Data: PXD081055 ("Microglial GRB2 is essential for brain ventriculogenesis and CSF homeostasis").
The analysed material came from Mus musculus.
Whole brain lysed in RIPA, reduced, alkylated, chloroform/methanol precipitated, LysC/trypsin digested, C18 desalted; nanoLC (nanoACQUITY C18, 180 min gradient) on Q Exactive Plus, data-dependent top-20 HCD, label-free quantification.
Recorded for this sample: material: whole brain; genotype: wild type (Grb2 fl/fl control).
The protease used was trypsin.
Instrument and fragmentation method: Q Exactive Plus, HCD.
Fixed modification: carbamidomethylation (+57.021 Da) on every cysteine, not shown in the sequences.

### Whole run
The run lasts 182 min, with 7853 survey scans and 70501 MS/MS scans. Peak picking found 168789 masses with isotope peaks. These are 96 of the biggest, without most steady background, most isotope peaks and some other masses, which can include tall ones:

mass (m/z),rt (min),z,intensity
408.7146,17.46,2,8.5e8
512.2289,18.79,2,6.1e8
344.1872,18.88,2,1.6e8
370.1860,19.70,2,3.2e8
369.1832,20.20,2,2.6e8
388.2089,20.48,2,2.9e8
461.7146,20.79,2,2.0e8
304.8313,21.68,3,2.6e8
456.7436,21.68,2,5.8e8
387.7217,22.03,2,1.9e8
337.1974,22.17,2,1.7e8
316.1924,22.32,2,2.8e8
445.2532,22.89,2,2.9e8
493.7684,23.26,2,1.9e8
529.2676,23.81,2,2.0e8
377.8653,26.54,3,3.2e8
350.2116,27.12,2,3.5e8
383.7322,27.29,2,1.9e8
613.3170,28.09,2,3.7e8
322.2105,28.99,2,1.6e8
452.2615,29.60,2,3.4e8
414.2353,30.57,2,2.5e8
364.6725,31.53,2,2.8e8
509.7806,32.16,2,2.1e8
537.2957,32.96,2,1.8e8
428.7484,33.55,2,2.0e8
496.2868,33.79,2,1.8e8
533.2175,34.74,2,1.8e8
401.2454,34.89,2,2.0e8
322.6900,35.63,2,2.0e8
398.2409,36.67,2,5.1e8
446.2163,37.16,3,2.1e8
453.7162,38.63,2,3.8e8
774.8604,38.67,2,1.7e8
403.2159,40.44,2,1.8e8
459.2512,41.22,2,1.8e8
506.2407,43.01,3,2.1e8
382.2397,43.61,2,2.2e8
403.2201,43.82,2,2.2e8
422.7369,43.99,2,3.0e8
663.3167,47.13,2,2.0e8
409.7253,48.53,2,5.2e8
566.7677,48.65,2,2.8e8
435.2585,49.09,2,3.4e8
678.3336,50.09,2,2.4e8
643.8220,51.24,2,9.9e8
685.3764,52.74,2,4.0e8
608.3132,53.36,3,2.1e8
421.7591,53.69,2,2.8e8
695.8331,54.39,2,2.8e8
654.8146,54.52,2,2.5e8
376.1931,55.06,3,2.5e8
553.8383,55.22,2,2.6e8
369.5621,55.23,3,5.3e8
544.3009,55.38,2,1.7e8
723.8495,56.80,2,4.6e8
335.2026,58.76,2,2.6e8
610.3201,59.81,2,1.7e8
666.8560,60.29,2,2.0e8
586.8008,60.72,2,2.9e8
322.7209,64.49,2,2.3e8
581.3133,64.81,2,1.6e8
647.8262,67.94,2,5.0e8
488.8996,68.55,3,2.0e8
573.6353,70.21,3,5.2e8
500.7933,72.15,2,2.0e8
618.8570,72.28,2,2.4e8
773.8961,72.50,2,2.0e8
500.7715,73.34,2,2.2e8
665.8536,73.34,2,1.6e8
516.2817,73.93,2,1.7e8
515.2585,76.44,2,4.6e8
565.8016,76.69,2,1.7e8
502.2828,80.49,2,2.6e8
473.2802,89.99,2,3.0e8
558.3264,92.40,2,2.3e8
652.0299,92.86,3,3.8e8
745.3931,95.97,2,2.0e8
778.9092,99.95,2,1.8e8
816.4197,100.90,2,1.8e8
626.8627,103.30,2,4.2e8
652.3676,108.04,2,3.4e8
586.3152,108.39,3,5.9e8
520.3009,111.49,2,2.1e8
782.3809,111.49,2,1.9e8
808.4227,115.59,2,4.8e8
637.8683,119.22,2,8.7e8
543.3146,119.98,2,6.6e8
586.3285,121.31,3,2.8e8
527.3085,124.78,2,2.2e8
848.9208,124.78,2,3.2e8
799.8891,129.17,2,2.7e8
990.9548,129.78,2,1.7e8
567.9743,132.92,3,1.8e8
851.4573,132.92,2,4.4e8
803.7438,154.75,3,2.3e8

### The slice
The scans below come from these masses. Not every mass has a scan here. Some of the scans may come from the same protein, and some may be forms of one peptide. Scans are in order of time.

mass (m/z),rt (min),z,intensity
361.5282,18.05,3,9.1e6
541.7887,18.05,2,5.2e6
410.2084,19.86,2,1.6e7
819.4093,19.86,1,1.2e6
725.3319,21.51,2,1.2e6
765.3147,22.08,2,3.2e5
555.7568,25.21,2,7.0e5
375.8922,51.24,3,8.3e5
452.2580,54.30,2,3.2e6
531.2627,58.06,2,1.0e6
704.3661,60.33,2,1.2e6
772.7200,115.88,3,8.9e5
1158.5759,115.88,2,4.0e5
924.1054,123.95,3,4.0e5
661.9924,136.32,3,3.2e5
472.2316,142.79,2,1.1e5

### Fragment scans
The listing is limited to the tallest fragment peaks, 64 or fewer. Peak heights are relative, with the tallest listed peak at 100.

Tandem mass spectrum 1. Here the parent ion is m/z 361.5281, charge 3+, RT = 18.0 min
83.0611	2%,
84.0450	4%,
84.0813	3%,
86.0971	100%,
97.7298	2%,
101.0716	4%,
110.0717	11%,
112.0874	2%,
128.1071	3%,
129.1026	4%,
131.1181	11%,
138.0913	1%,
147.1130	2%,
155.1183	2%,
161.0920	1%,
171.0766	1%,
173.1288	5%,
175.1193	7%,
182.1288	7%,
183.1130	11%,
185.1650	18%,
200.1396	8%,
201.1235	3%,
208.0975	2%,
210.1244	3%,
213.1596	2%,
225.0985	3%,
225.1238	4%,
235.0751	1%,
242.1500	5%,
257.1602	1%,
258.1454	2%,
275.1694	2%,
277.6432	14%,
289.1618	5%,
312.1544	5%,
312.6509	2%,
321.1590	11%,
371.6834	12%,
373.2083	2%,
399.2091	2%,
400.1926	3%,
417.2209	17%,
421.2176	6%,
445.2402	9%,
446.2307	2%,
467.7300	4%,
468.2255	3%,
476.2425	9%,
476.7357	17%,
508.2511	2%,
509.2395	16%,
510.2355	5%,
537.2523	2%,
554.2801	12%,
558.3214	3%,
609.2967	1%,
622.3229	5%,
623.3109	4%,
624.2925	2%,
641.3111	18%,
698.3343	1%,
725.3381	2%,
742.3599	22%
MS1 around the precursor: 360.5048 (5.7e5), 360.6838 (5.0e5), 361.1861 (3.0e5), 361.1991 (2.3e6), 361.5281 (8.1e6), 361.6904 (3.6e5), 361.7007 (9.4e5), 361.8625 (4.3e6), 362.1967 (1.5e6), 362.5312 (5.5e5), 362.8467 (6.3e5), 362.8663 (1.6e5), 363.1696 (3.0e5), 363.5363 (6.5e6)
Potential peptides:
  IQVTSHQNR | very high
From: Ubiquitin-like modifier-activating enzyme 1 (Uba1, Q02053)
Fragment ions:
ion	m/z
y1	175.1193
y2	289.1618
y3	417.2209
y4	554.2801
y4 2+	277.6432
y5	641.3111
y5 2+	321.1590
y6	742.3599
y6 2+	371.6834
y7 2+	421.2176
b2	242.1500
y3-H2O	399.2091
y3-NH3	400.1926
y4-NH3	537.2523
y5-H2O 2+	312.1544
y6-NH3	725.3381
y8-H2O 2+	476.2425
y8-NH3 2+	476.7357
b2-NH3	225.1238
int. VT-CO	173.1288
int. VT-H2O	183.1130
int. VT	201.1235
int. SH	225.0985
immonium Q-NH3	84.0450
immonium L/I	86.0971
immonium Q	101.0716
immonium H	110.0717
immonium R-NH3	112.0874

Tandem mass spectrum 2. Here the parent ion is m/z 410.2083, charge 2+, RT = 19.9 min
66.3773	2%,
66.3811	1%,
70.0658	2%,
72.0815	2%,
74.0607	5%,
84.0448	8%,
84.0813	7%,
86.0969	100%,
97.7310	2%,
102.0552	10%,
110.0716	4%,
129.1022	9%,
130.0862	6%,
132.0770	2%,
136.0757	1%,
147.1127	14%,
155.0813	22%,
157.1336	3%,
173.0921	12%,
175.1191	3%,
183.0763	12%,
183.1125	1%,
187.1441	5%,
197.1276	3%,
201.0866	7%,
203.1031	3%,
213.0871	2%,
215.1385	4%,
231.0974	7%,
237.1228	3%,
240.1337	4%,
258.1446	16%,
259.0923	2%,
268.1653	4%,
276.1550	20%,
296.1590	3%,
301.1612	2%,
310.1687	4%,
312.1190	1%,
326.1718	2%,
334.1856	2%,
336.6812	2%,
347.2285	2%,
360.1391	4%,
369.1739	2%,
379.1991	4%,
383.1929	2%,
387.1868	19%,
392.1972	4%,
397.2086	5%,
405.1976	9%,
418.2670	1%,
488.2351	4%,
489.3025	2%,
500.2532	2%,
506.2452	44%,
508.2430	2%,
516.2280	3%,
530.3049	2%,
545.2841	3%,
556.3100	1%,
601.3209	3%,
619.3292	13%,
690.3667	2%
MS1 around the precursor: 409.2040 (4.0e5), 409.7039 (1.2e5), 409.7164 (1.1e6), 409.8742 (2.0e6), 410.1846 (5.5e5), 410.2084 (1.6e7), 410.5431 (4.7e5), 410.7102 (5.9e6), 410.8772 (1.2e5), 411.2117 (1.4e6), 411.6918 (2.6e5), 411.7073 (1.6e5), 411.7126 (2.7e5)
Potential peptides:
  EALTEEK | very high
From: Ubiquitin-like modifier-activating enzyme 1 (Uba1, Q02053)
Fragment ions:
ion	m/z
y1	147.1127
y2	276.1550
y3	405.1976
y4	506.2452
y5	619.3292
y5 2+	310.1687
y6	690.3667
b2	201.0866
y1-H2O	129.1022
y1-NH3	130.0862
y2-H2O	258.1446
y3-H2O	387.1868
y4-H2O	488.2351
y5-H2O	601.3209
y5-H2O 2+	301.1612
y6-H2O 2+	336.6812
b2-H2O	183.0763
b3-H2O	296.1590
b4-H2O	397.2086
a1	102.0552
a2	173.0921
int. LT-CO	187.1441
int. LT-H2O	197.1276
int. TE-CO	203.1031
int. TE-H2O	213.0871
int. LT	215.1385
int. TE	231.0974
int. EE	259.0923
int. TEE	360.1391
immonium T	74.0607
immonium E-H2O	84.0448
immonium K-NH3	84.0813
immonium L/I	86.0969

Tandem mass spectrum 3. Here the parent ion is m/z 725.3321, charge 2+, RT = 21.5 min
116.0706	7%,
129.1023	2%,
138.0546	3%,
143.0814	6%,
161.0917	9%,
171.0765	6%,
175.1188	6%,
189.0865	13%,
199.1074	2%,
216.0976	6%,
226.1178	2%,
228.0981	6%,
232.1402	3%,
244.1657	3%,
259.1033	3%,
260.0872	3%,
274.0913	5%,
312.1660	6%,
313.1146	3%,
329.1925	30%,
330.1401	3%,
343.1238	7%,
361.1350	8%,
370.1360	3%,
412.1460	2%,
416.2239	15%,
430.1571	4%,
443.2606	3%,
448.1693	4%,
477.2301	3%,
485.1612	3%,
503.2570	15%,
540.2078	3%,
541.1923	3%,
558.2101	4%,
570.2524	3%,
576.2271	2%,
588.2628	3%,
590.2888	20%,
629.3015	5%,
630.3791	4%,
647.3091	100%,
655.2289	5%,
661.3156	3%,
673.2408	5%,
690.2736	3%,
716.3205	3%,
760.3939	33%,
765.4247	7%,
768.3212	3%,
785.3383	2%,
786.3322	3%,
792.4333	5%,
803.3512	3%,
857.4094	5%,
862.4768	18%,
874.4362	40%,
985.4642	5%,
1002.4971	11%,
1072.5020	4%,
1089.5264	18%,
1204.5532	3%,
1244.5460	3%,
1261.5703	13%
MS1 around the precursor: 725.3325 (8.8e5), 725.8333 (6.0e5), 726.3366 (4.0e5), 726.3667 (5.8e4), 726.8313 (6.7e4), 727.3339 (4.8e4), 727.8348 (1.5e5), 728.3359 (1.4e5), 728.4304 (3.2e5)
Potential peptides:
  STGDSQNLGSSSPGR | very high
From: Growth arrest-specific protein 7 (Gas7, Q60780)
Fragment ions:
ion	m/z
y1	175.1188
y2	232.1402
y3	329.1925
y4	416.2239
y5	503.2570
y6	590.2888
y7	647.3091
y8	760.3939
y9	874.4362
y10	1002.4971
y11	1089.5264
y12	1204.5532
y13	1261.5703
b2	189.0865
b4	361.1350
b5	448.1693
b6	576.2271
b7	690.2736
b8	803.3512
y3-NH3	312.1660
y7-H2O	629.3015
y9-NH3	857.4094
y10-NH3	985.4642
y11-NH3	1072.5020
y13-NH3	1244.5460
b2-H2O	171.0765
b3-H2O	228.0981
b4-H2O	343.1238
b5-H2O	430.1571
b6-H2O	558.2101
b7-NH3	673.2408
b8-H2O	785.3383
b8-NH3	786.3322
a2	161.0917
p-H2O 2+	716.3205
int. SQ	216.0976
int. GDS	260.0872
int. SQN	330.1401

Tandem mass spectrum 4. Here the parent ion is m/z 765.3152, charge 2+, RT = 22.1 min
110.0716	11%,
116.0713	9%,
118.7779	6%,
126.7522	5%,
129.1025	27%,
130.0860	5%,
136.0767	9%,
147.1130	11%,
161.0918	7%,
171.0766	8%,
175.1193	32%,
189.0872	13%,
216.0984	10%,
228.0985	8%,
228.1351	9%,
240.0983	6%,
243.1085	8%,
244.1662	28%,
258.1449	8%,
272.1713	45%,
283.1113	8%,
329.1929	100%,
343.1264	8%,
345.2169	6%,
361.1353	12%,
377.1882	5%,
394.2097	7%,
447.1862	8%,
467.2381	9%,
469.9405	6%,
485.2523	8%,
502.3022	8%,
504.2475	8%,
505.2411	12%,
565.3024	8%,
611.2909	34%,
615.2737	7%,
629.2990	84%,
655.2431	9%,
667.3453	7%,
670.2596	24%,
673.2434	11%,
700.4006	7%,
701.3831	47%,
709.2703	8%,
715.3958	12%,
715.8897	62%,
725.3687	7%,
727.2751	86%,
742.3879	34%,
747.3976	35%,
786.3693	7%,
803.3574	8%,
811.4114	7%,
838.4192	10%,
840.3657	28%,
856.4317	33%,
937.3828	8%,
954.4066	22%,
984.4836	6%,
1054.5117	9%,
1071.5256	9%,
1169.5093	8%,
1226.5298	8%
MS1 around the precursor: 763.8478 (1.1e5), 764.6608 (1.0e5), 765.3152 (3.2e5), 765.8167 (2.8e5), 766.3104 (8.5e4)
Relative to scan 3, the neutral mass is about 79.97 Da heavier. Shared peaks include scan 3's b2, b4, b8, y1 and y3. Moved by the same mass: scan 3's y6 to 670.2596, y7 to 727.2751, y8 to 840.3657, y9 to 954.4066, y11 to 1169.5093.
Potential peptides:
  STGDSQNLGSSS(+79.97)PGR | high
  STGDSQNLGSS(+79.97)SPGR | very low
From: Growth arrest-specific protein 7 (Gas7, Q60780)
Fragment ions (best match):
ion	m/z
y1	175.1193
y3	329.1929
y6	670.2596
y7	727.2751
y8	840.3657
y9	954.4066
y11	1169.5093
b2	189.0872
b4	361.1353
b8	803.3574
y5-H3PO4	485.2523
y7-H3PO4	629.2990
y7-H2O	709.2703
y8-H3PO4	742.3879
y9-H3PO4	856.4317
y9-NH3	937.3828
y10-H3PO4	984.4836
y11-H3PO4	1071.5256
b2-H2O	171.0766
b3-H2O	228.0985
b4-H2O	343.1264
b7-NH3	673.2434
a2	161.0918
int. SQ	216.0984
int. NL	228.1351
int. QN	243.1085
int. LGS	258.1449

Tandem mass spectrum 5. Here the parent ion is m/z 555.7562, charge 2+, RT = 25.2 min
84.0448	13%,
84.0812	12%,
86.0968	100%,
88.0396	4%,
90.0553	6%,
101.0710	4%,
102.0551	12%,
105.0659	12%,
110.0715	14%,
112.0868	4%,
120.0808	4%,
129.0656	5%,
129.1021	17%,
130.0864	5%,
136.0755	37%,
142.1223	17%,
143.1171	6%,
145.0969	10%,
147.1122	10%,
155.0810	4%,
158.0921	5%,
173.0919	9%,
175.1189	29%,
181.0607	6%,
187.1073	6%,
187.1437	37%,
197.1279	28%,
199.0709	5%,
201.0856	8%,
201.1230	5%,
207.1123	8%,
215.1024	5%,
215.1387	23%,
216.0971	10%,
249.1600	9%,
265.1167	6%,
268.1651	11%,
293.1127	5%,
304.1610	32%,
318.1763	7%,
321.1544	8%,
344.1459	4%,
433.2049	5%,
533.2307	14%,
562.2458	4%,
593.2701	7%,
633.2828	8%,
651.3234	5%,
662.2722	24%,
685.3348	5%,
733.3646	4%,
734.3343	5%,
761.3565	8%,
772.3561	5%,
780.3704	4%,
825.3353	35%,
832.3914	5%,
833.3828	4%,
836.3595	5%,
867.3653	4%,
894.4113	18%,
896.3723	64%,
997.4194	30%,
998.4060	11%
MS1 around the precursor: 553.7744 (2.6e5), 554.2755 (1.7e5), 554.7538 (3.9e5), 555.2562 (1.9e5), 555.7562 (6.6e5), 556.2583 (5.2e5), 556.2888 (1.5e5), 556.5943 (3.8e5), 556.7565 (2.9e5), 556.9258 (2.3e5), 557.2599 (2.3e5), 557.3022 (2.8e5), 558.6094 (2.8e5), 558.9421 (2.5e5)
Potential peptides:
  ITAYENDER | very high
From: Prolyl endopeptidase-like (Prepl, Q8C167)
Fragment ions:
ion	m/z
y1	175.1189
y2	304.1610
y4	533.2307
y5	662.2722
y6	825.3353
y7	896.3723
y8	997.4194
b2	215.1387
y1-NH3	158.0921
b2-H2O	197.1279
b3-H2O	268.1651
a2	187.1437
int. TA-CO	145.0969
int. TA-H2O	155.0810
int. TA	173.0919
int. YE-CO	265.1167
int. YE	293.1127
immonium E-H2O	84.0448
immonium L/I	86.0968
immonium D	88.0396
immonium E	102.0551
immonium R-NH3	112.0868
immonium Y	136.0755

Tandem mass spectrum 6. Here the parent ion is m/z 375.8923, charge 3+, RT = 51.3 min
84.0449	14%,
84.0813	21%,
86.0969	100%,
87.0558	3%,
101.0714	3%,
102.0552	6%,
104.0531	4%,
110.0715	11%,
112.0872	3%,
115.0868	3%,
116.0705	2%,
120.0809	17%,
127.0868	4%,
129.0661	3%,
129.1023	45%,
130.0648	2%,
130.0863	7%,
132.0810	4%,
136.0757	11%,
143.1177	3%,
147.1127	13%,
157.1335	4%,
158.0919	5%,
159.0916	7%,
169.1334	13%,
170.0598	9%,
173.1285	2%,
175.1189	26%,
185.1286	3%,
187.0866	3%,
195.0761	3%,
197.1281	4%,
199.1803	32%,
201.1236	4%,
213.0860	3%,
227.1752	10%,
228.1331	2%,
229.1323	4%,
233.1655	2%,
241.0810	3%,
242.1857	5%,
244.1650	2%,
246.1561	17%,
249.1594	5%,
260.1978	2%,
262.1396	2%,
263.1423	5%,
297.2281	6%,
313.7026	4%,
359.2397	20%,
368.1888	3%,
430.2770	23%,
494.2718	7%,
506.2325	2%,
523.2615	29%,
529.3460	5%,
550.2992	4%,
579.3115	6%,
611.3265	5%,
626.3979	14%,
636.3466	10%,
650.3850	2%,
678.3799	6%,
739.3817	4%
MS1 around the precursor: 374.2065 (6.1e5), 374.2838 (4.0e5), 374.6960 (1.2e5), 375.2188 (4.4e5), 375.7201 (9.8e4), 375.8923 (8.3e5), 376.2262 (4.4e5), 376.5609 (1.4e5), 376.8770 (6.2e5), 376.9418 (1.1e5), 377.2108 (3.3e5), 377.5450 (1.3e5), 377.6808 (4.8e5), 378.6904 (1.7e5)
Potential peptides:
  EELKPVALAR | very high
From: Lipoamide acyltransferase component of branched-chain alpha-keto acid dehydrogenase complex, mitochondrial (Dbt, P53395)
Fragment ions:
ion	m/z
y1	175.1189
y2	246.1561
y3	359.2397
y4	430.2770
y5	529.3460
y6	626.3979
y6 2+	313.7026
y1-NH3	158.0919
y2-NH3	229.1323
b2-H2O	241.0810
b5-H2O	579.3115
b6-H2O	678.3799
a1	102.0552
immonium E-H2O	84.0449
immonium K-NH3	84.0813
immonium L/I	86.0969
immonium R-NH3	112.0872

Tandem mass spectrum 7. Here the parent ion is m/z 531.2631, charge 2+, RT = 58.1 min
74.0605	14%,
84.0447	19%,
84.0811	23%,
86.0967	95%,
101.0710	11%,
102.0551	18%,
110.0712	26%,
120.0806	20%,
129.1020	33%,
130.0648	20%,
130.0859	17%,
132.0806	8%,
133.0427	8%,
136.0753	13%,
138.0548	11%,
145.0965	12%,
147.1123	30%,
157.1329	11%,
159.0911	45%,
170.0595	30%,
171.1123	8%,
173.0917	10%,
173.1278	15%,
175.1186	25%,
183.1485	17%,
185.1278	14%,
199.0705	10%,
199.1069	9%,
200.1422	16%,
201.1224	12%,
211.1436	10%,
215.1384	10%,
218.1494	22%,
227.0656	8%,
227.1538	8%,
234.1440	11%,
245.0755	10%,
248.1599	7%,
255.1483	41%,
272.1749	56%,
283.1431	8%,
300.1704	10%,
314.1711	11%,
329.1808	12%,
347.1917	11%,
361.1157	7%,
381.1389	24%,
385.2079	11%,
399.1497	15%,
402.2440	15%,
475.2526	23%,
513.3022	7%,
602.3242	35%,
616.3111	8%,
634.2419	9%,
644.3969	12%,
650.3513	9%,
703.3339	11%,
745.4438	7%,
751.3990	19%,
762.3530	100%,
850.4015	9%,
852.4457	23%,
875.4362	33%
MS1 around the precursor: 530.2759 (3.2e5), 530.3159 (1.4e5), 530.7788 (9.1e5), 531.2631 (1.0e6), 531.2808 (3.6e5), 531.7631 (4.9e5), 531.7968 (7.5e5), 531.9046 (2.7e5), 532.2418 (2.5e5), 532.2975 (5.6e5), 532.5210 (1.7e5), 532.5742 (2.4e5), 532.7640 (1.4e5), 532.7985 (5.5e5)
Potential peptides:
  WLCAEVQR | very high
From: Threonine--tRNA ligase 2, cytoplasmic (Tars3, Q8BLY2)
Fragment ions:
ion	m/z
y1	175.1186
y3	402.2440
y5	602.3242
y6	762.3530
y7	875.4362
b2	300.1704
a2	272.1749
int. CAE	361.1157
immonium E-H2O	84.0447
immonium L/I	86.0967
immonium Q	101.0710
immonium E	102.0551
immonium C(cam)	133.0427
immonium W	159.0911

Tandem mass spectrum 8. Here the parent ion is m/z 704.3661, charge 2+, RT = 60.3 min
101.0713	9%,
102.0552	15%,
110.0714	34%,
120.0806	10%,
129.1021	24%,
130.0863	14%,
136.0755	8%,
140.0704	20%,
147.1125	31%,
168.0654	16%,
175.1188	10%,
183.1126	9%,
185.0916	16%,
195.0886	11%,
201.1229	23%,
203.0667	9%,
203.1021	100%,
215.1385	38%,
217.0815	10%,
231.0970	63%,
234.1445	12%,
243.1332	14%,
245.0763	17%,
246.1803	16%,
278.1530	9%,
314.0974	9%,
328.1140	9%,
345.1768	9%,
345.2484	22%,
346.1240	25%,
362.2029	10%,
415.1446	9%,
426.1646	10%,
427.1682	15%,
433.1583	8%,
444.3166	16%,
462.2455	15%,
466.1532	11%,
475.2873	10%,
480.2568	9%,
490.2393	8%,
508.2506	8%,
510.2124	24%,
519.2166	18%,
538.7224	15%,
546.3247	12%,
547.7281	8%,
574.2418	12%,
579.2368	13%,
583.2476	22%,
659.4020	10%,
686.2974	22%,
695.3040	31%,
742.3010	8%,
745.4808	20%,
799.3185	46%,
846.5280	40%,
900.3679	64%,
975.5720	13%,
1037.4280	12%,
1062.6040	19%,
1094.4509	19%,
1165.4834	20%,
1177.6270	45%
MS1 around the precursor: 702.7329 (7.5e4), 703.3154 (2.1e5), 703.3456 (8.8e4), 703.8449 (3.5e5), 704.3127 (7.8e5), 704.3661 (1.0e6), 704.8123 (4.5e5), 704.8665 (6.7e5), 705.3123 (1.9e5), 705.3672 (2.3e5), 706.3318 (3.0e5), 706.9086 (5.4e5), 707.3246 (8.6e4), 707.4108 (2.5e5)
Potential peptides:
  TEDSETSTLVVVK | very high
From: Prolyl endopeptidase-like (Prepl, Q8C167)
Fragment ions:
ion	m/z
y1	147.1125
y2	246.1803
y3	345.2484
y4	444.3166
y7	745.4808
y8	846.5280
y9	975.5720
y10	1062.6040
y11	1177.6270
b2	231.0970
b3	346.1240
b4	433.1583
y1-H2O	129.1021
y1-NH3	130.0863
b3-H2O	328.1140
b4-H2O	415.1446
a2	203.1021
immonium E	102.0552

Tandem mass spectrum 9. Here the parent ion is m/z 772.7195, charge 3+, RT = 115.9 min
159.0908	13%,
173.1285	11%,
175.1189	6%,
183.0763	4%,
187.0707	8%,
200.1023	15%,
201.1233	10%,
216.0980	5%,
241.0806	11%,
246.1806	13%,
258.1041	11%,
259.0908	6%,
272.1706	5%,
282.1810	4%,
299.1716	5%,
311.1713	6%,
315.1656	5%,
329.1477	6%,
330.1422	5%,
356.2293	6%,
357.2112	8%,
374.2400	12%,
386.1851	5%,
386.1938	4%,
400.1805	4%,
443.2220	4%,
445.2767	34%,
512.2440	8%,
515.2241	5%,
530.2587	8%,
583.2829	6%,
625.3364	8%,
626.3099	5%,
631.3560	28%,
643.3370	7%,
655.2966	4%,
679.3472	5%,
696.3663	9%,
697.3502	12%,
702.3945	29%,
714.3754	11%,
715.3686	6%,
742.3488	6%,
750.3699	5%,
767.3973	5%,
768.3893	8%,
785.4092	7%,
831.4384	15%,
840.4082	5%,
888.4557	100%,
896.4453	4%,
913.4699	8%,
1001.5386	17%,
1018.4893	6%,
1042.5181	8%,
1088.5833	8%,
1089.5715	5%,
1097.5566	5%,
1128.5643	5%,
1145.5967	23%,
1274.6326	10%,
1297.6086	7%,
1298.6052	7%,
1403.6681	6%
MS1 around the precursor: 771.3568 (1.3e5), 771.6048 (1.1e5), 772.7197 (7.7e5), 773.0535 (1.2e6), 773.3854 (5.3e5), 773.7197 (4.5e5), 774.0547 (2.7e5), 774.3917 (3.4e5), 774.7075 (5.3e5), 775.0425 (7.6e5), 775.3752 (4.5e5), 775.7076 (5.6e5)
Potential peptides:
  LSQNSLAAQEEGSLGEAWAQVK | very high
From: Growth arrest-specific protein 7 (Gas7, Q60780)
Fragment ions:
ion	m/z
y2	246.1806
y3	374.2400
y4	445.2767
y5	631.3560
y6	702.3945
y7	831.4384
y8	888.4557
y9	1001.5386
y10	1088.5833
y11	1145.5967
y12	1274.6326
y13	1403.6681
b2	201.1233
b4	443.2220
b5	530.2587
b6	643.3370
b7	714.3754
b8	785.4092
b9	913.4699
b10	1042.5181
y3-H2O	356.2293
y3-NH3	357.2112
y11-NH3	1128.5643
b3-H2O	311.1713
b5-H2O	512.2440
b6-H2O	625.3364
b6-NH3	626.3099
b7-H2O	696.3663
b7-NH3	697.3502
b8-H2O	767.3973
b8-NH3	768.3893
b9-NH3	896.4453
b13-H2O	1297.6086
b13-NH3	1298.6052
a2	173.1285
int. EG	187.0707
int. AQ	200.1023
int. SQ	216.0980
int. EE-H2O	241.0806
int. EE	259.0908
int. AQV	299.1716
int. NSL	315.1656
int. AQE	329.1477
int. SQN	330.1422
int. WAQ	386.1851
int. AAQE	400.1805
immonium W	159.0908

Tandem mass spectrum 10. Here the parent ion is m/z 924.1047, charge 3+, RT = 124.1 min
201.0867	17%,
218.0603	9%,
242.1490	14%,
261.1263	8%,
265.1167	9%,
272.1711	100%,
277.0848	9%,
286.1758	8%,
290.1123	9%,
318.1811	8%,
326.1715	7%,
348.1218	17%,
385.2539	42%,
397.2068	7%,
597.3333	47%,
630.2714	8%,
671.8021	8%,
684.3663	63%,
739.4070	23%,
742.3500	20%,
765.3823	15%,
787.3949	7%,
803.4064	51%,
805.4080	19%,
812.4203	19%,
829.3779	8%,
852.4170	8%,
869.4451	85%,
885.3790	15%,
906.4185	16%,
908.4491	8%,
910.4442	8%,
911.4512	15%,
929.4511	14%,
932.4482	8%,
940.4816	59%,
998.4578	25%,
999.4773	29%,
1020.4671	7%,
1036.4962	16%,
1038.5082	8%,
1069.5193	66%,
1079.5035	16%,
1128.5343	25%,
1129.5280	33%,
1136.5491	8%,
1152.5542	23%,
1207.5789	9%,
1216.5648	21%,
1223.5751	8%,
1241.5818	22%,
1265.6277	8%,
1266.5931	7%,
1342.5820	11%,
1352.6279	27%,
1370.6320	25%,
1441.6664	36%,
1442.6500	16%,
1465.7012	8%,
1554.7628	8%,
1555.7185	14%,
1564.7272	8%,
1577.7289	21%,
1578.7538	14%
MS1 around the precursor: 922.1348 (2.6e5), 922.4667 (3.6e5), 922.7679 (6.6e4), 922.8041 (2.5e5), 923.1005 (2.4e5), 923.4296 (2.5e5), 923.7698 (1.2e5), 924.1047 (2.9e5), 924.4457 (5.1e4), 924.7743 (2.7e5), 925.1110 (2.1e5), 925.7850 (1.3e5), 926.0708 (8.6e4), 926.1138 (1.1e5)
Potential peptides:
  VSDDTVMHLATAEALM(+15.99)EAGQSPDLPR | very high
From: ADP-ribosylhydrolase ARH1 (Adprh, P54923)
Fragment ions:
ion	m/z
y2	272.1711
y3	385.2539
y5	597.3333
y6	684.3663
y7	812.4203
y8	869.4451
y9	940.4816
y11	1216.5648
b8	885.3790
b9	998.4578
b12	1241.5818
b13	1370.6320
b14	1441.6664
b15	1554.7628
y8-NH3	852.4170
b11-H2O	1152.5542
b12-H2O	1223.5751
b13-H2O	1352.6279
int. AE	201.0867
int. LM(+15.99)	261.1263
int. M(+15.99)E	277.0848
int. LAT	286.1758
int. PDL	326.1715
int. M(+15.99)EA	348.1218

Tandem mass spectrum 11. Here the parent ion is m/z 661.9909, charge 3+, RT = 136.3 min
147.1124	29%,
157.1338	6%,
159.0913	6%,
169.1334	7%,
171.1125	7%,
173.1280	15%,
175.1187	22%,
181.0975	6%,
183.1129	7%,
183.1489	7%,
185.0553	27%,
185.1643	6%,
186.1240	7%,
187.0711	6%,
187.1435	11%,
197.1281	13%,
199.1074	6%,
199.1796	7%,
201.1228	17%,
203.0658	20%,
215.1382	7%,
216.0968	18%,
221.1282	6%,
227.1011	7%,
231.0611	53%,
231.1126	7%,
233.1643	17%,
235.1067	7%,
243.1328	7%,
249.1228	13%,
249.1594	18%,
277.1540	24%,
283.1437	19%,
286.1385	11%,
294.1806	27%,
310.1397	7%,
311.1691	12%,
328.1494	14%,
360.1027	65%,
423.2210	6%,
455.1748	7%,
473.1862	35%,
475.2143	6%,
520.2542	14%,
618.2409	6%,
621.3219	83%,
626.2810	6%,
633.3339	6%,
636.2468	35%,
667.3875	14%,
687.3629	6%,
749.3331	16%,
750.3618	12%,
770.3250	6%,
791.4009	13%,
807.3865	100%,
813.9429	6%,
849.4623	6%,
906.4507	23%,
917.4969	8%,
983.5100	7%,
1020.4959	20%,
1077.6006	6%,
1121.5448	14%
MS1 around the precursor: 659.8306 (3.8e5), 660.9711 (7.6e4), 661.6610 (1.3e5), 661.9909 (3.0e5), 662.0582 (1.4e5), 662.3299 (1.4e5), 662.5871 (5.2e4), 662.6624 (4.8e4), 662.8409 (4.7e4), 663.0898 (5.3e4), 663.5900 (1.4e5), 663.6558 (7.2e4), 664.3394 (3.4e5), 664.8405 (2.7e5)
Potential peptides:
  DDELYILTNVGEPTEFK selected as M+1 | very high
From: Prolyl endopeptidase-like (Prepl, Q8C167)
Fragment ions:
ion	m/z
y1	147.1124
y2	294.1806
y3	423.2210
y5	621.3219
y6	750.3618
y7	807.3865
y8	906.4507
y9	1020.4959
y10	1121.5448
b2	231.0611
b3	360.1027
b4	473.1862
b5	636.2468
b6	749.3331
y2-NH3	277.1540
b4-H2O	455.1748
b5-H2O	618.2409
a2	203.0658
int. PT-CO	171.1125
int. PT-H2O	181.0975
int. GE	187.0711
int. LT-CO	187.1435
int. LT-H2O	197.1281
int. PT	199.1074
int. LT	215.1382
int. TN	216.0968
int. EP	227.1011
int. EL	243.1328
int. VGE	286.1385
int. EPT-H2O	310.1397
int. EPT	328.1494
int. PTEF	475.2143

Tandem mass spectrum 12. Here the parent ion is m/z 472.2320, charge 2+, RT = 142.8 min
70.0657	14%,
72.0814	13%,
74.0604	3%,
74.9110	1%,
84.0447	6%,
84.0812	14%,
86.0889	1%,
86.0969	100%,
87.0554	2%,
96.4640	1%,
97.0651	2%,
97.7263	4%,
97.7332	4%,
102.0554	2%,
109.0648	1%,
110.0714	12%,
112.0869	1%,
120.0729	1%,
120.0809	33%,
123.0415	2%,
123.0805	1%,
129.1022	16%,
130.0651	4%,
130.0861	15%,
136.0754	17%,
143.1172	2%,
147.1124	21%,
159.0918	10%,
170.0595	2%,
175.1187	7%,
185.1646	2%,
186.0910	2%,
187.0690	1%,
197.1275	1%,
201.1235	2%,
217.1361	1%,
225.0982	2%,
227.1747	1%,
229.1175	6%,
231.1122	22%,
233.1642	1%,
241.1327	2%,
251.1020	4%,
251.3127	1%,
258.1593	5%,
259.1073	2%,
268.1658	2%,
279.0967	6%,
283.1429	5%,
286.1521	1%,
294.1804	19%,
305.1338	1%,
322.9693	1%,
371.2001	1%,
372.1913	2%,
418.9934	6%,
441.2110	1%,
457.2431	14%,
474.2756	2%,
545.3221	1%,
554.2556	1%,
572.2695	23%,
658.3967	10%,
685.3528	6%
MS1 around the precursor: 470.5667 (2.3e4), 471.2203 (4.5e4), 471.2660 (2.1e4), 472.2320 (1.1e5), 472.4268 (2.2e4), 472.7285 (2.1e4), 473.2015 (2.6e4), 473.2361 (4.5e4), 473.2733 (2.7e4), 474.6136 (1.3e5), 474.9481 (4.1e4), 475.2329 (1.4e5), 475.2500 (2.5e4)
Potential peptides:
  (-17.03)-QFLDYFK | very high
From: Ubiquitin-like modifier-activating enzyme 1 (Uba1, Q02053) (or a close relative)
Fragment ions:
ion	m/z
y1	147.1124
y2	294.1804
y3	457.2431
y4	572.2695
y5	685.3528
b2	259.1073
b3	372.1913
y1-H2O	129.1022
y1-NH3	130.0861
y4-H2O	554.2556
a1	84.0447
a2	231.1122
int. LD-CO	201.1235
int. LD	229.1175
int. DY-CO	251.1020
int. DY	279.0967
immonium K-NH3	84.0812
immonium L/I	86.0969
immonium F	120.0809
immonium Y	136.0754

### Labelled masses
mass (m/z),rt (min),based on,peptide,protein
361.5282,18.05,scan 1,IQVTSHQNR,Uba1
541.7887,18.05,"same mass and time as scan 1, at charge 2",IQVTSHQNR,Uba1
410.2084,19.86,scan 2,EALTEEK,Uba1
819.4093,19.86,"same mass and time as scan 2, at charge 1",EALTEEK,Uba1
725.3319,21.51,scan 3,STGDSQNLGSSSPGR,Gas7
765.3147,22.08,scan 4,STGDSQNLGSSS(+79.97)PGR (site uncertain),Gas7
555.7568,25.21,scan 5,ITAYENDER,Prepl
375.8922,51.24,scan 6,EELKPVALAR,Dbt
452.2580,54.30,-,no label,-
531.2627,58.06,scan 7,WLCAEVQR,Tars3
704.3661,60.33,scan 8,TEDSETSTLVVVK,Prepl
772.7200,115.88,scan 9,LSQNSLAAQEEGSLGEAWAQVK,Gas7
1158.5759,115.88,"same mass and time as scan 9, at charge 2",LSQNSLAAQEEGSLGEAWAQVK,Gas7
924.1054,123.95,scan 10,VSDDTVMHLATAEALM(+15.99)EAGQSPDLPR,Adprh
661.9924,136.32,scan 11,DDELYILTNVGEPTEFK selected as M+1,Prepl
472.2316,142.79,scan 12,(-17.03)-QFLDYFK,Uba1 (or a close relative)

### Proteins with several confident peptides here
- Scans 1, 2 and 12: 3 peptides of Ubiquitin-like modifier-activating enzyme 1 (Uba1, Q02053). These scans cover residues 437-443, 543-551 and 974-980 of its 1058 residues. 1 of the peptides could also come from a close relative.
- Scans 3, 4 and 9: 2 peptides of Growth arrest-specific protein 7 (Gas7, Q60780). These scans cover residues 97-111 and 203-224 of its 421 residues.
- Scans 5, 8 and 11: 3 peptides of Prolyl endopeptidase-like (Prepl, Q8C167). These scans cover residues 174-186, 305-321 and 637-645 of its 725 residues.